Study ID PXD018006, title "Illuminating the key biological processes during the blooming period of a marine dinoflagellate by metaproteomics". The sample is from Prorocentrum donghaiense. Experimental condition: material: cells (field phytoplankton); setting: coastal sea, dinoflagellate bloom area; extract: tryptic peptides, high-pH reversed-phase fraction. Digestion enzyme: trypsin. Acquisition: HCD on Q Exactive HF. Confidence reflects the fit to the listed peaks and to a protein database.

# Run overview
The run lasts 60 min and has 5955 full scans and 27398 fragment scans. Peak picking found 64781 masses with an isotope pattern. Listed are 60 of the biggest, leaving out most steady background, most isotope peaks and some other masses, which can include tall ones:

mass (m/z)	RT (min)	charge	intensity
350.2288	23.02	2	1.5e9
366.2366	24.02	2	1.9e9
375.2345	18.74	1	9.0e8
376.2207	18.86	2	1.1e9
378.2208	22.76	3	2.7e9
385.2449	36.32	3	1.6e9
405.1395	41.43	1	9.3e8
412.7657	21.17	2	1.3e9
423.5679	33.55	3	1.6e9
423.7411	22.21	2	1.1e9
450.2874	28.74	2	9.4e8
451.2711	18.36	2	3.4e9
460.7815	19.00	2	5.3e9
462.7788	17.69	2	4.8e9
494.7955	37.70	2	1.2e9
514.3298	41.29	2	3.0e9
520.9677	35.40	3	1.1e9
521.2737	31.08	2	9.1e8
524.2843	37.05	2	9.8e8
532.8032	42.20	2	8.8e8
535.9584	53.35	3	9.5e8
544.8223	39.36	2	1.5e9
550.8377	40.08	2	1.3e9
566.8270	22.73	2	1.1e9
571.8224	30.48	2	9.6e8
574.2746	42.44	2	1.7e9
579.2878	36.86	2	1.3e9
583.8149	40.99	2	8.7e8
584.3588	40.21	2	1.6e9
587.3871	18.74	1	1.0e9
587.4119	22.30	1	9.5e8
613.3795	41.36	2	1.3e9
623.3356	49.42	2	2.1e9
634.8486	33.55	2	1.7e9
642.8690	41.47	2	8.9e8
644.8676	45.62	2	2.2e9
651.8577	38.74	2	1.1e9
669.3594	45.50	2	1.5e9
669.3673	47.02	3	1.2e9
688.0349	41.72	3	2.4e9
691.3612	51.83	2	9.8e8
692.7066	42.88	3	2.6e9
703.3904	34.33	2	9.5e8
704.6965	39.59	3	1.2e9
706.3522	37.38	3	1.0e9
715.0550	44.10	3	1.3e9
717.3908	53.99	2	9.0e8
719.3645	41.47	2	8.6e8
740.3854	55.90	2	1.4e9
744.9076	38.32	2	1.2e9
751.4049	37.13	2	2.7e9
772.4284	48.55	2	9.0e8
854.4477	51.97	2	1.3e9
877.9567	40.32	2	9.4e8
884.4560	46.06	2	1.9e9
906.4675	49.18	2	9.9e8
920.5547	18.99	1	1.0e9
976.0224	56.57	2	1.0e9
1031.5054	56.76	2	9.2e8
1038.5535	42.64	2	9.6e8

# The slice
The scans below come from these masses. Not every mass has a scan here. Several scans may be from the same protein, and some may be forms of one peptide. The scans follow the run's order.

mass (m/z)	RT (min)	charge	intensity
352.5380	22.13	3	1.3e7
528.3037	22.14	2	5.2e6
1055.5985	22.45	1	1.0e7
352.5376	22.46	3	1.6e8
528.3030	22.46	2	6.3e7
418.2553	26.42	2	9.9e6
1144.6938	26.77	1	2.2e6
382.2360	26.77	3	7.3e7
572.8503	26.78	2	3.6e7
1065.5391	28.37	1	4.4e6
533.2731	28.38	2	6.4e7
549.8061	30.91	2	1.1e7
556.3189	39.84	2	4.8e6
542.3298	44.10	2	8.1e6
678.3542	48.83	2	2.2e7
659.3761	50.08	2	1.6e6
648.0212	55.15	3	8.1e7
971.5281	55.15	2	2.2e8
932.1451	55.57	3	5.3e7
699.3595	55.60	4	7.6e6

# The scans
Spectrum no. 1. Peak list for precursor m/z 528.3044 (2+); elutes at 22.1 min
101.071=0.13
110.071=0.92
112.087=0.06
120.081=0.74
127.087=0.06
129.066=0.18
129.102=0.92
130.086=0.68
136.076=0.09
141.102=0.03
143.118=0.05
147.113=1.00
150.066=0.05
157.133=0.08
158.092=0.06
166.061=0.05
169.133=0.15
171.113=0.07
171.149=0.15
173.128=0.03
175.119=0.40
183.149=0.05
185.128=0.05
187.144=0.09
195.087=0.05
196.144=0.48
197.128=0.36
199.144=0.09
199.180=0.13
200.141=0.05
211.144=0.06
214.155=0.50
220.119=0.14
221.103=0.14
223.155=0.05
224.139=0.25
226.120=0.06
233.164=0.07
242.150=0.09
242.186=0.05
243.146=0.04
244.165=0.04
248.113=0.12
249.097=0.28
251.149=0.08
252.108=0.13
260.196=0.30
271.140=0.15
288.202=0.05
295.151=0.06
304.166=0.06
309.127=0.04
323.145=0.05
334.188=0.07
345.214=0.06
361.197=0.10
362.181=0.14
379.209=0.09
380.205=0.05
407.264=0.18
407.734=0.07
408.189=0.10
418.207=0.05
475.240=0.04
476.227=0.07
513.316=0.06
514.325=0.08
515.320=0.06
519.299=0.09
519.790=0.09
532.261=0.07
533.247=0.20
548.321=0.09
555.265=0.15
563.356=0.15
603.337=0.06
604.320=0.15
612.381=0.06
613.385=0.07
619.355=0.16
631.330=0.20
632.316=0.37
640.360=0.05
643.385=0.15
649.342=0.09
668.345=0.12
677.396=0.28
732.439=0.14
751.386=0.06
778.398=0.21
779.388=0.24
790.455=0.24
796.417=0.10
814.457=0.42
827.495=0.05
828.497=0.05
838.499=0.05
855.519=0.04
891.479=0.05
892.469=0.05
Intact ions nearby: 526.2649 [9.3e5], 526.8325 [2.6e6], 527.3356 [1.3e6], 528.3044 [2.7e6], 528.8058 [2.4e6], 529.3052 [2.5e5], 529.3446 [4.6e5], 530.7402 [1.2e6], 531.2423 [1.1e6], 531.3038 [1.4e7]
Annotation: 101.071 a1, 110.071 Imm-H, 120.081 Imm-F, 129.102 y1-H2O, 130.086 y1-NH3, 147.113 y1, 214.155 a2, 223.155 internal LH-CO, 224.139 b2-H2O, 242.150 b2, 242.186 y2-H2O, 251.149 internal LH, 252.108 internal HN, 260.196 y2, 271.140 internal NGV, 304.166 internal GVF, 361.197 b3-H2O, 362.181 b3-NH3, 379.209 b3, 407.264 y3, 407.734 y7²⁺, 418.207 internal NGVF, 475.240 b4-H2O, 476.227 b4-NH3, 519.299 precursor-H2O²⁺, 519.790 precursor-NH3²⁺, 532.261 b5-H2O, 533.247 b5-NH3, 563.356 y5, 631.330 b6-H2O, 632.316 b6-NH3, 649.342 b6, 677.396 y6, 778.398 b7-H2O, 779.388 b7-NH3, 796.417 b7, 814.457 y7, 891.479 b8-H2O, 892.469 b8-NH3
Likeliest peptide: QLHNGVFLK - firm, 99%
From: EF-hand domain-containing protein (PCOR1329_LOCUS48601, A0ABN9UHM9, Prorocentrum cordatum)

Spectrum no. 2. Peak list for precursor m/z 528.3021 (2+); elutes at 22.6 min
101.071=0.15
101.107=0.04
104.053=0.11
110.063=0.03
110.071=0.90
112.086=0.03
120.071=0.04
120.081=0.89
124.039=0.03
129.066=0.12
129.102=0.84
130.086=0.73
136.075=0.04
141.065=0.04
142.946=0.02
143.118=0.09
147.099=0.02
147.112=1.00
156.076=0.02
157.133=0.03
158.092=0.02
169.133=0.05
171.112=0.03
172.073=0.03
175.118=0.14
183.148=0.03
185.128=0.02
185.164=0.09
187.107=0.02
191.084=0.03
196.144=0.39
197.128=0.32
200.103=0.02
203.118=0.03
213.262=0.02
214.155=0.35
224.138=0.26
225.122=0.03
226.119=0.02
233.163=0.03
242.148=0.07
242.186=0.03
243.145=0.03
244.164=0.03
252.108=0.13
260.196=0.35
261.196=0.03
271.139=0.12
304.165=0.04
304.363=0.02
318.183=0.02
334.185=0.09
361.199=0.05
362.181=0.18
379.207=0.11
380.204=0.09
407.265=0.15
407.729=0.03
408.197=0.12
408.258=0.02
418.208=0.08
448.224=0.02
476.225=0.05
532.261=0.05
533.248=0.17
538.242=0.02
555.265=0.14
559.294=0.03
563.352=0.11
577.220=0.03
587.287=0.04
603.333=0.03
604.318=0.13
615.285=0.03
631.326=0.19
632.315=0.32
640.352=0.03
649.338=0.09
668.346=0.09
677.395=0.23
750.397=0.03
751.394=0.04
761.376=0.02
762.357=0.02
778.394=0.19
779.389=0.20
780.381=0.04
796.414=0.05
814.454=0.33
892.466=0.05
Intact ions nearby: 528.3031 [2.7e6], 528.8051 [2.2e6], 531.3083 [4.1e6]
The same precursor as scan 1. Recurring here: that scan's b7, y1, y2, y3, y5, y6, y7 and y7²⁺.
Annotation: 101.071 a1, 101.107 Imm-K, 110.071 Imm-H, 120.081 Imm-F, 129.102 y1-H2O, 130.086 y1-NH3, 147.112 y1, 172.073 internal NG, 214.155 a2, 224.138 b2-H2O, 225.122 b2-NH3, 242.148 b2, 242.186 y2-H2O, 252.108 internal HN, 260.196 y2, 271.139 internal NGV, 304.165 internal GVF, 361.199 b3-H2O, 362.181 b3-NH3, 379.207 b3, 407.265 y3, 407.729 y7²⁺, 408.197 internal HNGV, 418.208 internal NGVF, 476.225 b4-NH3, 532.261 b5-H2O, 533.248 b5-NH3, 563.352 y5, 631.326 b6-H2O, 632.315 b6-NH3, 649.338 b6, 677.395 y6, 778.394 b7-H2O, 779.389 b7-NH3, 796.414 b7, 814.454 y7, 892.466 b8-NH3
Likeliest peptide: QLHNGVFLK - firm, 99%
From: EF-hand domain-containing protein (PCOR1329_LOCUS48601, A0ABN9UHM9, Prorocentrum cordatum)

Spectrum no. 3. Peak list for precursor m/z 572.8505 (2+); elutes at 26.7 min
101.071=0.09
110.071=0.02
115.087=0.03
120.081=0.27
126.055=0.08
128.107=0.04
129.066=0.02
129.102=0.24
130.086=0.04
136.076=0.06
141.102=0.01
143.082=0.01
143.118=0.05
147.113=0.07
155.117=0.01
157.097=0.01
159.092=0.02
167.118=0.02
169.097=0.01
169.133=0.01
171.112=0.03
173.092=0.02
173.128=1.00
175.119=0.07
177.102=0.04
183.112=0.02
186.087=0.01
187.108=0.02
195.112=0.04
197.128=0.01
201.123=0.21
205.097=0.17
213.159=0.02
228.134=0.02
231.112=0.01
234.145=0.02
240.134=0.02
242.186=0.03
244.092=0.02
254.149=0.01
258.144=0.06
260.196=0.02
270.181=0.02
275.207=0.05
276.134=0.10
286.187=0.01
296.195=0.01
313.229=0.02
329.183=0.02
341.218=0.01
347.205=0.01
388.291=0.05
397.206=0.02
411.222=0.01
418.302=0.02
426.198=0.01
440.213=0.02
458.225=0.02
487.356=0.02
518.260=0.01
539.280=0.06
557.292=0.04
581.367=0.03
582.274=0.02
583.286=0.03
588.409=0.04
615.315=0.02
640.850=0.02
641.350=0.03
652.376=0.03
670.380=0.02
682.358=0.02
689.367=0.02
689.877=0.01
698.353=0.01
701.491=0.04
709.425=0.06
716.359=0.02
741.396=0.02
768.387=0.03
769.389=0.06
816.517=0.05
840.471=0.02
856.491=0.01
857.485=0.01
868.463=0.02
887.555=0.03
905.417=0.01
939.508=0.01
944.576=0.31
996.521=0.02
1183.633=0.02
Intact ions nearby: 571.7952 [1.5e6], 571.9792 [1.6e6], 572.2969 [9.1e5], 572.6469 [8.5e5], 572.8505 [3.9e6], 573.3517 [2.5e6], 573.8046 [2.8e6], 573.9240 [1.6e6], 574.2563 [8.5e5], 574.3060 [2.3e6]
Annotation: 101.071 internal GA-CO, 129.066 internal GA, 129.102 y1-H2O, 130.086 y1-NH3, 147.113 y1, 157.097 internal VG, 173.128 a2, 183.112 b2-H2O, 201.123 b2, 213.159 internal VL, 228.134 internal VGA, 240.134 b3-H2O, 242.186 internal LK, 244.092 internal GAD, 258.144 b3, 275.207 y2, 329.183 b4, 388.291 y3, 426.198 b5-H2O, 487.356 y4, 539.280 b6-H2O, 557.292 b6, 588.409 y5, 701.491 y6, 816.517 y7, 887.555 y8, 944.576 y9
Likeliest peptide: TVGADLTVLKK - firm, 99%
From: DUF4079 domain-containing protein (PCOR1329_LOCUS54671, A0ABN9V6S0, Prorocentrum cordatum)

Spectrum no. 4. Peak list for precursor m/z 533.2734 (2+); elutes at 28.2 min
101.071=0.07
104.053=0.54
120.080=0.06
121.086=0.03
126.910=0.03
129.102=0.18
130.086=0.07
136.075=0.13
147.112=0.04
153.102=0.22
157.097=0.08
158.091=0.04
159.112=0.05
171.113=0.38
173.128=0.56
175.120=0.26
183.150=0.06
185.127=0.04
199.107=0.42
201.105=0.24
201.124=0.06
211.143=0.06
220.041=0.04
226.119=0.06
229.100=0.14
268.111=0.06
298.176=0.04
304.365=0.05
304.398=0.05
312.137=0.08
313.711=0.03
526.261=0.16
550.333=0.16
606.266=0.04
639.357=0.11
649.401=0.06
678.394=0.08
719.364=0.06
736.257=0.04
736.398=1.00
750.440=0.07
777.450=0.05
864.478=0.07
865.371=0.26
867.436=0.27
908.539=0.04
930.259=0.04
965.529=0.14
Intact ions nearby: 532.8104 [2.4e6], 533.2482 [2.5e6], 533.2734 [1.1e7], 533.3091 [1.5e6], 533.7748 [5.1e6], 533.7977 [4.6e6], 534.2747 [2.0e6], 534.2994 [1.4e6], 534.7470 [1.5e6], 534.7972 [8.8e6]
Annotation: 104.053 Imm-M, 136.075 Imm-Y, 158.091 y1-NH3, 171.113 a2, 173.128 internal LS-CO, 175.120 y1, 183.150 internal PL-CO, 199.107 b2, 201.105 internal PM-CO, 201.124 internal LS, 211.143 internal PL, 229.100 internal PM, 298.176 internal PLS, 312.137 b3-H2O, 526.261 y4, 719.364 y6-NH3, 736.398 y6, 867.436 y7
Likeliest peptide: TPMPLSYTR - firm, 98%
From: CCHC-type domain-containing protein (PCOR1329_LOCUS67453, A0ABN9WHN7, Prorocentrum cordatum)

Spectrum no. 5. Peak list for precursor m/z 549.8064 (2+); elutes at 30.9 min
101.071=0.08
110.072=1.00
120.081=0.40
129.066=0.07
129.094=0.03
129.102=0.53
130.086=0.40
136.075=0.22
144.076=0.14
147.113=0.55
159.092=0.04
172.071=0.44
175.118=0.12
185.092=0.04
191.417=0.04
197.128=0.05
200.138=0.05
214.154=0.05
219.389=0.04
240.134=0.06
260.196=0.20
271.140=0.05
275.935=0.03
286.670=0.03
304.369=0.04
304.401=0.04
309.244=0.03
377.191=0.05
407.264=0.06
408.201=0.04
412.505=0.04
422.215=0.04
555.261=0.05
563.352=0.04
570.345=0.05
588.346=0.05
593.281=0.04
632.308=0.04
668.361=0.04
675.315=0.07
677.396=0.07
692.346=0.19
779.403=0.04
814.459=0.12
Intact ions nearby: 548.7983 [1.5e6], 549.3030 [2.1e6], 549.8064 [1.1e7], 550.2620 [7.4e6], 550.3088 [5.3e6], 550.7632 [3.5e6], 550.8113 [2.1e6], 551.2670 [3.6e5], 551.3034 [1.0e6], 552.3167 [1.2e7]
Against scan 1, this peptide measures about 43.00 Da heavier. The peaks in common include scan 1's y1, y2, y3, y5, y6 and y7. Moved by the same mass: scan 1's b3 to 422.215, b6 to 692.346.
Annotation: 101.071 Imm-Q, 110.072 Imm-H, 120.081 Imm-F, 129.102 y1-H2O, 130.086 y1-NH3, 144.076 a1, 147.113 y1, 172.071 b1, 260.196 y2, 271.140 internal NGV, 407.264 y3, 408.201 internal HNGV, 422.215 b3, 563.352 y5, 593.281 b5, 675.315 b6-NH3, 677.396 y6, 692.346 b6, 814.459 y7
Likeliest peptide: [Carbamyl]-QLHNGVFLK - good, 85%
From: EF-hand domain-containing protein (PCOR1329_LOCUS48601, A0ABN9UHM9, Prorocentrum cordatum)

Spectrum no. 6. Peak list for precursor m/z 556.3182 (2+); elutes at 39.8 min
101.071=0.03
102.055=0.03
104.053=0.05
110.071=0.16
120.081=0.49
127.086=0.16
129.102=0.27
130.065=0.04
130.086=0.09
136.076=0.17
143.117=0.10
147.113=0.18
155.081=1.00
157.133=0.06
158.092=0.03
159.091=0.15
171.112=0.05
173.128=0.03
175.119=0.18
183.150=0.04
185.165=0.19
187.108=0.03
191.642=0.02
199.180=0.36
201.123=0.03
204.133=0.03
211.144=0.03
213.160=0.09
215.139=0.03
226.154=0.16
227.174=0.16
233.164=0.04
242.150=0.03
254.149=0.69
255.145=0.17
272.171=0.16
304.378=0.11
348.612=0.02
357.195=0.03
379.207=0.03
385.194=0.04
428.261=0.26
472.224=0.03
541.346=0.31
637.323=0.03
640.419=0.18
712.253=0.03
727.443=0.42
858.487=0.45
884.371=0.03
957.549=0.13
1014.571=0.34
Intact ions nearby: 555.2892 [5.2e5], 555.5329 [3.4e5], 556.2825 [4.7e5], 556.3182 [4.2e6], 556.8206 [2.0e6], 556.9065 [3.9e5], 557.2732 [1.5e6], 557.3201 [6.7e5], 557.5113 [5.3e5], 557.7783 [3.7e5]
Annotation: 104.053 Imm-M, 127.086 a2, 143.117 internal LG-CO, 155.081 b2, 158.092 y1-NH3, 171.112 internal LG, 175.119 y1, 185.165 internal VL-CO, 187.108 internal SV, 213.160 internal VL, 226.154 a3, 254.149 b3, 255.145 y2-NH3, 272.171 y2, 357.195 a4, 385.194 b4, 428.261 y4, 472.224 b5, 541.346 y5, 640.419 y6, 727.443 y7, 858.487 y8, 957.549 y9, 1014.571 y10
Likeliest peptide: PGVMSVLGVPR - firm, 99%
From: Uncharacterized protein (PCOR1329_LOCUS33387, A0ABN9SXB7, Prorocentrum cordatum)

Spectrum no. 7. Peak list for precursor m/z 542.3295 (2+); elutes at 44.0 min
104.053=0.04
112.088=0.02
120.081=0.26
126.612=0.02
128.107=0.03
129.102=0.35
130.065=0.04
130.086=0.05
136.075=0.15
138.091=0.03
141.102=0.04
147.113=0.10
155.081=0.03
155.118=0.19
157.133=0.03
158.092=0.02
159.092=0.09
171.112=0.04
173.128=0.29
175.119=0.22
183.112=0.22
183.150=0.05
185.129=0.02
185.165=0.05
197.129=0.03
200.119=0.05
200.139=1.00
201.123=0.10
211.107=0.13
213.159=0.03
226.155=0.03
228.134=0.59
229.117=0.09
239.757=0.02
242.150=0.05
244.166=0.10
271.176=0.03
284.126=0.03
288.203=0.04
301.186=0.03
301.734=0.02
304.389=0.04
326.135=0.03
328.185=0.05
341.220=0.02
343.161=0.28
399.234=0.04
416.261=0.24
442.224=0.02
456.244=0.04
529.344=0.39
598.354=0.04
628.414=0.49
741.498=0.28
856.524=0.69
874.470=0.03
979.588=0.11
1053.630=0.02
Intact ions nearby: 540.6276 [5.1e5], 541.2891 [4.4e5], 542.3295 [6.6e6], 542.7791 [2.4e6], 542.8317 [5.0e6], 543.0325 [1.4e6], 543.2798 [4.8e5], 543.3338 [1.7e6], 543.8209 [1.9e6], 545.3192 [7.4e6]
Annotation: nothing assigned
Likeliest peptide: unknown

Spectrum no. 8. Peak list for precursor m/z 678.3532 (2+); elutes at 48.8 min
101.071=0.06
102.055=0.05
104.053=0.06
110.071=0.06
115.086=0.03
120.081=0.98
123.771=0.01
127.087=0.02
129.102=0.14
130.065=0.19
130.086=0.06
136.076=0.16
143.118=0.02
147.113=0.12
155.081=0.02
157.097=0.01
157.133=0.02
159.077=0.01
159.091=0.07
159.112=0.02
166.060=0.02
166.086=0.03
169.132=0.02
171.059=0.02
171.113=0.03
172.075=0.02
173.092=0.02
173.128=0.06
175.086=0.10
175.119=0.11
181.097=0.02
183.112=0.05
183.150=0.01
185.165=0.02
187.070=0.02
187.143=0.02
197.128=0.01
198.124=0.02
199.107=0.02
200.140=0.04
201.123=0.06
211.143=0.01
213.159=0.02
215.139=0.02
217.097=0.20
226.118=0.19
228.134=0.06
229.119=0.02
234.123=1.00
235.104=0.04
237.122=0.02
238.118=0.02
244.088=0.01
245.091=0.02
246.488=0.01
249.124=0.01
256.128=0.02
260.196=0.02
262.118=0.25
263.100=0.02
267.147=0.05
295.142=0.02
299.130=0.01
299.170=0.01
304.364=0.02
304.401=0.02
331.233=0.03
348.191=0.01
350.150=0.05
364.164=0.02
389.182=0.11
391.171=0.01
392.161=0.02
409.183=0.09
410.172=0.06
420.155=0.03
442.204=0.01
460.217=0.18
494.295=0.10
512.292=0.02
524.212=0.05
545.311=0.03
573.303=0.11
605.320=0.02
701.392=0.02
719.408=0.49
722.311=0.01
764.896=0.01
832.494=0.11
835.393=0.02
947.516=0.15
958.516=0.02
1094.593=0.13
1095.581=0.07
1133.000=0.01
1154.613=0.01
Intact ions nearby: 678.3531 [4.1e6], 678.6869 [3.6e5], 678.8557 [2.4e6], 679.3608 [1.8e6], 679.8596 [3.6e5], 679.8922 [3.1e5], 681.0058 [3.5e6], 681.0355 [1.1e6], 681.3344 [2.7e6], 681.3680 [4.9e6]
Annotation: 101.071 Imm-Q, 120.081 Imm-F, 129.102 y1-H2O, 130.086 y1-NH3, 136.076 Imm-Y, 147.113 y1, 183.150 internal IP-CO, 198.124 internal PQ-CO, 201.123 internal DI-CO, 211.143 internal IP, 226.118 internal PQ, 229.119 internal DI, 234.123 a2, 245.091 b2-NH3, 260.196 y2, 262.118 b2, 263.100 internal FD, 267.147 internal FF-CO, 295.142 internal FF, 331.233 y3, 348.191 internal YAL, 389.182 internal PQY, 391.171 b3-H2O, 392.161 b3-NH3, 409.183 b3, 410.172 internal FFD, 460.217 internal PQYA, 494.295 y4, 524.212 b4, 573.303 internal PQYAL, 719.408 y6, 832.494 y7, 947.516 y8, 1094.593 y9
Likeliest peptide: NFFDIPQYALK - firm, 99%
From: CSD domain-containing protein (PCOR1329_LOCUS38951, A0ABN9TGP1, Prorocentrum cordatum)

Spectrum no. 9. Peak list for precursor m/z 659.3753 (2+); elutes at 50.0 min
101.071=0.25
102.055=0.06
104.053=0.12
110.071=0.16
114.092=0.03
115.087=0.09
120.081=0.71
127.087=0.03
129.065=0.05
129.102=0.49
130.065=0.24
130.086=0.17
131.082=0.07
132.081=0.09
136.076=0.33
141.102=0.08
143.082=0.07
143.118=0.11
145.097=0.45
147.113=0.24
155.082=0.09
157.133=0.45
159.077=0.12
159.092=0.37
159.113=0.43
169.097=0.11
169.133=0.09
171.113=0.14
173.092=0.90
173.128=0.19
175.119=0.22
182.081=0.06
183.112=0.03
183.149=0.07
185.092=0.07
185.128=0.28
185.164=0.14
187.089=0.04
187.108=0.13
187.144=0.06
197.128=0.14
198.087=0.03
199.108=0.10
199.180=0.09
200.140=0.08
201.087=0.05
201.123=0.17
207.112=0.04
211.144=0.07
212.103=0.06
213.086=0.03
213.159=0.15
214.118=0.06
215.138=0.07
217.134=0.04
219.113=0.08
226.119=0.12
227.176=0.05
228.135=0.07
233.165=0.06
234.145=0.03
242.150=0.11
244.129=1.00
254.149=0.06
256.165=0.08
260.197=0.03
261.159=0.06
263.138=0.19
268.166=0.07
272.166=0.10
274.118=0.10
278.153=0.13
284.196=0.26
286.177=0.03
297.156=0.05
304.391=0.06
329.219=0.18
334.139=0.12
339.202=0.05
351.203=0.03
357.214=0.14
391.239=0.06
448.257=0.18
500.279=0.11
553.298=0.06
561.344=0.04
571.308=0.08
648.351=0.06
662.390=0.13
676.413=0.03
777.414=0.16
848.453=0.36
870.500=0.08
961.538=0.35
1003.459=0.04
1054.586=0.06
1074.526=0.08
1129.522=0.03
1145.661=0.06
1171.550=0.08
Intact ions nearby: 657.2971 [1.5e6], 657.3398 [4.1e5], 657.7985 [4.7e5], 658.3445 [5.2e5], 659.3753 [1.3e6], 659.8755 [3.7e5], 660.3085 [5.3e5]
Annotation: nothing assigned
Likeliest peptide: unassigned

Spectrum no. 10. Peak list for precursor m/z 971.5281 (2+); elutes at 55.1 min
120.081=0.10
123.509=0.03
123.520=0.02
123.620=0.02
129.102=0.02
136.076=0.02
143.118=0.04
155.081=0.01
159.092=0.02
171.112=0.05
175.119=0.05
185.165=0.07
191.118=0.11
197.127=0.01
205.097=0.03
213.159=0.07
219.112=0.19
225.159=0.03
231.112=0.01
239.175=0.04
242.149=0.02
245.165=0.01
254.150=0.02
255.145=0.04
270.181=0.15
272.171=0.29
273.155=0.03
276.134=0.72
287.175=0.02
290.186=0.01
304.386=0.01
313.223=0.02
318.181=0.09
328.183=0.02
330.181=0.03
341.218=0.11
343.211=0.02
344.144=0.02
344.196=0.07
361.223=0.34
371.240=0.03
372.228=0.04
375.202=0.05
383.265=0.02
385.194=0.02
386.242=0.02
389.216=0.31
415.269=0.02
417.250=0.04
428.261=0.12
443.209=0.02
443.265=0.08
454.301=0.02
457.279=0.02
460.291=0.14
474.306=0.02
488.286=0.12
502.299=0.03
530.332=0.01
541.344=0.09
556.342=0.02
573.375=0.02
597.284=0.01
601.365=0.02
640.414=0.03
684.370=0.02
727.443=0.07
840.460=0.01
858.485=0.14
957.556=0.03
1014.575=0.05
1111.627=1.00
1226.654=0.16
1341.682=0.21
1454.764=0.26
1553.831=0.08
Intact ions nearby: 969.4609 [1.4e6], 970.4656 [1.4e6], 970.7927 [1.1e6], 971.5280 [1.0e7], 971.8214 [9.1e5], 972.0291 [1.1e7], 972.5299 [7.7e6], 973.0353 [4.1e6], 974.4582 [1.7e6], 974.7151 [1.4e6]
Compared with scan 6, the neutral mass is about 830.42 Da heavier. The peaks in common include that scan's y2, y4, y5, y6, y7, y8, y9 and y10.
Annotation: 120.081 Imm-F, 143.118 internal GL-CO, 155.081 internal PG, 171.112 internal GL, 175.119 y1, 185.165 internal LV-CO, 191.118 a2, 197.127 internal VP, 205.097 internal FG, 213.159 internal LV, 219.112 b2, 254.150 internal PGV, 255.145 y2-NH3, 270.181 internal GLV, 272.171 y2, 276.134 b3, 318.181 internal FGL, 328.183 internal VLD, 344.144 internal LDD, 361.223 a4, 371.240 y3, 383.265 internal GLVL, 389.216 b4, 417.250 internal FGLV, 428.261 y4, 460.291 a5, 488.286 b5, 541.344 y5, 573.375 a6, 601.365 b6, 640.414 y6, 727.443 y7, 858.485 y8, 957.556 y9, 1014.575 y10, 1111.627 y11, 1226.654 y12, 1341.682 y13, 1454.764 y14, 1553.831 y15
Likeliest peptide: AFGLVLDDPGVMSVLGVPR - firm, 99%
From: Uncharacterized protein (PCOR1329_LOCUS33387, A0ABN9SXB7, Prorocentrum cordatum)

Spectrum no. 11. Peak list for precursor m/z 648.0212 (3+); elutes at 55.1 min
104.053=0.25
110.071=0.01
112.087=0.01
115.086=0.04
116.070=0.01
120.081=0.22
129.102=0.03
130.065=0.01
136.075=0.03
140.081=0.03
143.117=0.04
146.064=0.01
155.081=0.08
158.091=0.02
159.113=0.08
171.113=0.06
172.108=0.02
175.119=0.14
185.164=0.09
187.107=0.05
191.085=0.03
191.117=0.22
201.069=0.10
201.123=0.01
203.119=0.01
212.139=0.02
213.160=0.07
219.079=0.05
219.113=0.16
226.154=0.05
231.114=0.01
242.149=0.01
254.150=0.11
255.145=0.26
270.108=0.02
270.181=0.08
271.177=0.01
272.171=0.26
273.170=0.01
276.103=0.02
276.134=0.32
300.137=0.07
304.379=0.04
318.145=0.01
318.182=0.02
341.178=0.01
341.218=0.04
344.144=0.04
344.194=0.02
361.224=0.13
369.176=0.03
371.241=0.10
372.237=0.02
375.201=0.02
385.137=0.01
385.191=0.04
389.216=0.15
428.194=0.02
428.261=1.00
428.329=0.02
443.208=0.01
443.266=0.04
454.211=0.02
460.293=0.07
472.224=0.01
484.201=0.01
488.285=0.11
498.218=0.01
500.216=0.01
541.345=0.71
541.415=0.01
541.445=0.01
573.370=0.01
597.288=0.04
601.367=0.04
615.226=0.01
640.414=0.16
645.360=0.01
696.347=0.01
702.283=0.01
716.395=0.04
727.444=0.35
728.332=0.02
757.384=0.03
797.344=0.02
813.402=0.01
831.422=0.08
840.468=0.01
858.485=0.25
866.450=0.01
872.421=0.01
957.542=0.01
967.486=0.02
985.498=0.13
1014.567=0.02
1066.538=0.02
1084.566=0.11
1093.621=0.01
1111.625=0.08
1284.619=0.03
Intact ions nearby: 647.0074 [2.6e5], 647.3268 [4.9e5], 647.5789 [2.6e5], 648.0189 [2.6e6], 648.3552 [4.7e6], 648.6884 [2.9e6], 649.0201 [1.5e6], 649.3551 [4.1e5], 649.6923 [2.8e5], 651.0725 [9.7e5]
The same neutral mass as scan 10, at another charge and at about the same time. Recurring here: that scan's y3, y4, y5, y6, y7, y8, y10 and y11.
Annotation: 104.053 Imm-M, 112.087 Imm-R-NH3, 120.081 Imm-F, 143.117 internal GL-CO, 155.081 internal PG, 158.091 y1-NH3, 159.113 internal SV-CO, 171.113 internal GL, 175.119 y1, 185.164 internal LV-CO, 187.107 internal SV, 191.085 internal MS-CO, 191.117 a2, 201.069 internal MS-H2O, 203.119 internal VM-CO, 213.160 internal LV, 219.079 internal MS, 219.113 b2, 231.114 internal VM, 254.150 internal PGV, 255.145 y2-NH3, 270.108 internal DPG, 270.181 internal GLV, 271.177 y5²⁺, 272.171 y2, 276.134 b3, 300.137 internal VMS-H2O, 318.145 internal VMS, 318.182 internal FGL, 344.144 internal LDD, 361.224 a4, 369.176 internal DPGV, 371.241 y3, 385.137 internal DDPG, 385.191 internal PGVM, 389.216 b4, 428.261 y4, 460.293 a5, 472.224 internal PGVMS, 488.285 b5, 541.345 y5, 601.367 b6, 640.414 y6, 716.395 b7, 727.444 y7, 831.422 b8, 840.468 y8-H2O, 858.485 y8, 967.486 b10-H2O, 985.498 b10, 1014.567 y10, 1084.566 b11, 1093.621 y11-H2O, 1111.625 y11, 1284.619 b13-H2O
Likeliest peptide: AFGLVLDDPGVMSVLGVPR - firm, 99%
From: Uncharacterized protein (PCOR1329_LOCUS33387, A0ABN9SXB7, Prorocentrum cordatum)

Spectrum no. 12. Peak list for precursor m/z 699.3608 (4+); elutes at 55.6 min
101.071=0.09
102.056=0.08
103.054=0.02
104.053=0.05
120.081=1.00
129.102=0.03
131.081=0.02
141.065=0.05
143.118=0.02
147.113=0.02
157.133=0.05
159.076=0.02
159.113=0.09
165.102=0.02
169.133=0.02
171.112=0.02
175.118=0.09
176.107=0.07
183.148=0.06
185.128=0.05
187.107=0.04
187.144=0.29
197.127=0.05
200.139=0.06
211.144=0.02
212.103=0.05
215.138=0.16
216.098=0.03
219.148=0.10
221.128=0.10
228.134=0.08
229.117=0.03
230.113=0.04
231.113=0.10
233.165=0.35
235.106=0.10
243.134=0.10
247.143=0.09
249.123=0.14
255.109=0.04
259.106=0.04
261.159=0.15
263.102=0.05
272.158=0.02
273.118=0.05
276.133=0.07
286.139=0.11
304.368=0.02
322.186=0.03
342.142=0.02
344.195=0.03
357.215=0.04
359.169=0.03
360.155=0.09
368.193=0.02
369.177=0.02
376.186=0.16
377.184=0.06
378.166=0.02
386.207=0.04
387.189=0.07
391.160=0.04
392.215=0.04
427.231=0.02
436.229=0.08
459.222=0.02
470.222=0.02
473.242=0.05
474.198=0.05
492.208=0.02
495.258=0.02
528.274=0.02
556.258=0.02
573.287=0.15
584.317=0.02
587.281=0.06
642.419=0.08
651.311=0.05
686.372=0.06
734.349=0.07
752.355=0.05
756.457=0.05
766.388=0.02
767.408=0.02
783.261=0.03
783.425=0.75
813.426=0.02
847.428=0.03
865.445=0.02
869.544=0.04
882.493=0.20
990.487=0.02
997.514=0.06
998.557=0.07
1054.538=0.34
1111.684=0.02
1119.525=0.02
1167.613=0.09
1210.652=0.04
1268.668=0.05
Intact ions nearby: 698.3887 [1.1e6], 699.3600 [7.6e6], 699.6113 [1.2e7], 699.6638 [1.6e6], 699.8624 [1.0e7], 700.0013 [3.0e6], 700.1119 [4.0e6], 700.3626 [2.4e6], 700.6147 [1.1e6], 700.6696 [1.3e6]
Annotation: 101.071 Imm-Q, 102.056 Imm-E, 120.081 Imm-F, 131.081 internal GT-CO, 141.065 internal GT-H2O, 143.118 internal IG-CO, 159.076 internal GT, 169.133 internal VP-CO, 171.112 internal IG, 175.118 y1, 183.148 internal PL-CO, 187.144 internal TI-CO, 197.127 internal VP, 200.139 internal NL-CO, 211.144 internal PL, 212.103 internal QT-H2O, 215.138 internal TI, 216.098 internal TN, 221.128 internal FT-CO, 228.134 internal NL, 229.117 internal LD, 230.113 internal QT, 231.113 internal FT-H2O, 233.165 a2, 235.106 internal DF-CO, 243.134 internal LE, 249.123 internal FT, 255.109 internal GTN-H2O, 261.159 b2, 263.102 internal DF, 272.158 internal TIG, 273.118 internal GTN, 276.133 internal FQ, 286.139 internal IGD, 322.186 y2, 359.169 internal FQT-H2O, 360.155 internal EFT-H2O, 369.177 internal GDVP, 376.186 b3, 377.184 internal FQT, 378.166 internal EFT, 387.189 internal TIGD, 391.160 internal DFQ, 392.215 y6²⁺, 436.229 y3, 492.208 internal DFQT, 556.258 y4-NH3, 573.287 y4, 584.317 y10²⁺, 651.311 b5, 686.372 y5, 734.349 b6-H2O, 752.355 b6, 783.425 y6, 847.428 b7-H2O, 865.445 b7, 882.493 y7, 997.514 y8, 1054.538 y9, 1167.613 y10, 1268.668 y11
Likeliest peptide: FLDFQTIGTNLEFTIGDVPLHNFR - firm, 99%
From: GMP phosphodiesterase delta subunit domain-containing protein (PCOR1329_LOCUS56796, A0ABN9VCH6, Prorocentrum cordatum)

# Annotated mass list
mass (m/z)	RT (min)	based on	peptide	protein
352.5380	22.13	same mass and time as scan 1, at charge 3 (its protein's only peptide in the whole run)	QLHNGVFLK	EF-hand domain-containing protein (A0ABN9UHM9) (rests on one peptide)
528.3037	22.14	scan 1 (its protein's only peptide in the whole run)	QLHNGVFLK	EF-hand domain-containing protein (A0ABN9UHM9) (rests on one peptide)
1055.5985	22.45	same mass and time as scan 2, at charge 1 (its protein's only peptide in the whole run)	QLHNGVFLK	EF-hand domain-containing protein (A0ABN9UHM9) (rests on one peptide)
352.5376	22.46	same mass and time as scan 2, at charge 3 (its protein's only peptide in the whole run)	QLHNGVFLK	EF-hand domain-containing protein (A0ABN9UHM9) (rests on one peptide)
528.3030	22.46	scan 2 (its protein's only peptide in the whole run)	QLHNGVFLK	EF-hand domain-containing protein (A0ABN9UHM9) (rests on one peptide)
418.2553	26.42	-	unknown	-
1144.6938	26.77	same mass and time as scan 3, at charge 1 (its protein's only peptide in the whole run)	TVGADLTVLKK	DUF4079 domain-containing protein (A0ABN9V6S0) (rests on one peptide)
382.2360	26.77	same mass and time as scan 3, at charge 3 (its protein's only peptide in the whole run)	TVGADLTVLKK	DUF4079 domain-containing protein (A0ABN9V6S0) (rests on one peptide)
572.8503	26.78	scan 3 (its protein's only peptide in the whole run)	TVGADLTVLKK	DUF4079 domain-containing protein (A0ABN9V6S0) (rests on one peptide)
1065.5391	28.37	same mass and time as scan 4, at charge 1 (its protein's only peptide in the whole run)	TPMPLSYTR	CCHC-type domain-containing protein (A0ABN9WHN7) (rests on one peptide)
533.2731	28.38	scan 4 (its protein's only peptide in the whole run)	TPMPLSYTR	CCHC-type domain-containing protein (A0ABN9WHN7) (rests on one peptide)
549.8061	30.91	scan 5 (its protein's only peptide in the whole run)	[Carbamyl]-QLHNGVFLK	EF-hand domain-containing protein (A0ABN9UHM9) (rests on one peptide)
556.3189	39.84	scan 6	PGVMSVLGVPR	Uncharacterized protein (A0ABN9SXB7)
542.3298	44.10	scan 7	unknown	-
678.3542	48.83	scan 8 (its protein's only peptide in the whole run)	NFFDIPQYALK	CSD domain-containing protein (A0ABN9TGP1) (rests on one peptide)
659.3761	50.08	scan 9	unknown	-
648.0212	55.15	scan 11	AFGLVLDDPGVMSVLGVPR	Uncharacterized protein (A0ABN9SXB7)
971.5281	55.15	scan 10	AFGLVLDDPGVMSVLGVPR	Uncharacterized protein (A0ABN9SXB7)
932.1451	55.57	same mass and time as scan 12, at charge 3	FLDFQTIGTNLEFTIGDVPLHNFR	GMP phosphodiesterase delta subunit domain-containing protein (A0ABN9VCH6)
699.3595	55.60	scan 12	FLDFQTIGTNLEFTIGDVPLHNFR	GMP phosphodiesterase delta subunit domain-containing protein (A0ABN9VCH6)

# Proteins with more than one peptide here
- Scans 6, 10 and 11: 2 peptides of Uncharacterized protein (PCOR1329_LOCUS33387, A0ABN9SXB7, Prorocentrum cordatum). These scans cover residues 450-468 of its 1060 residues.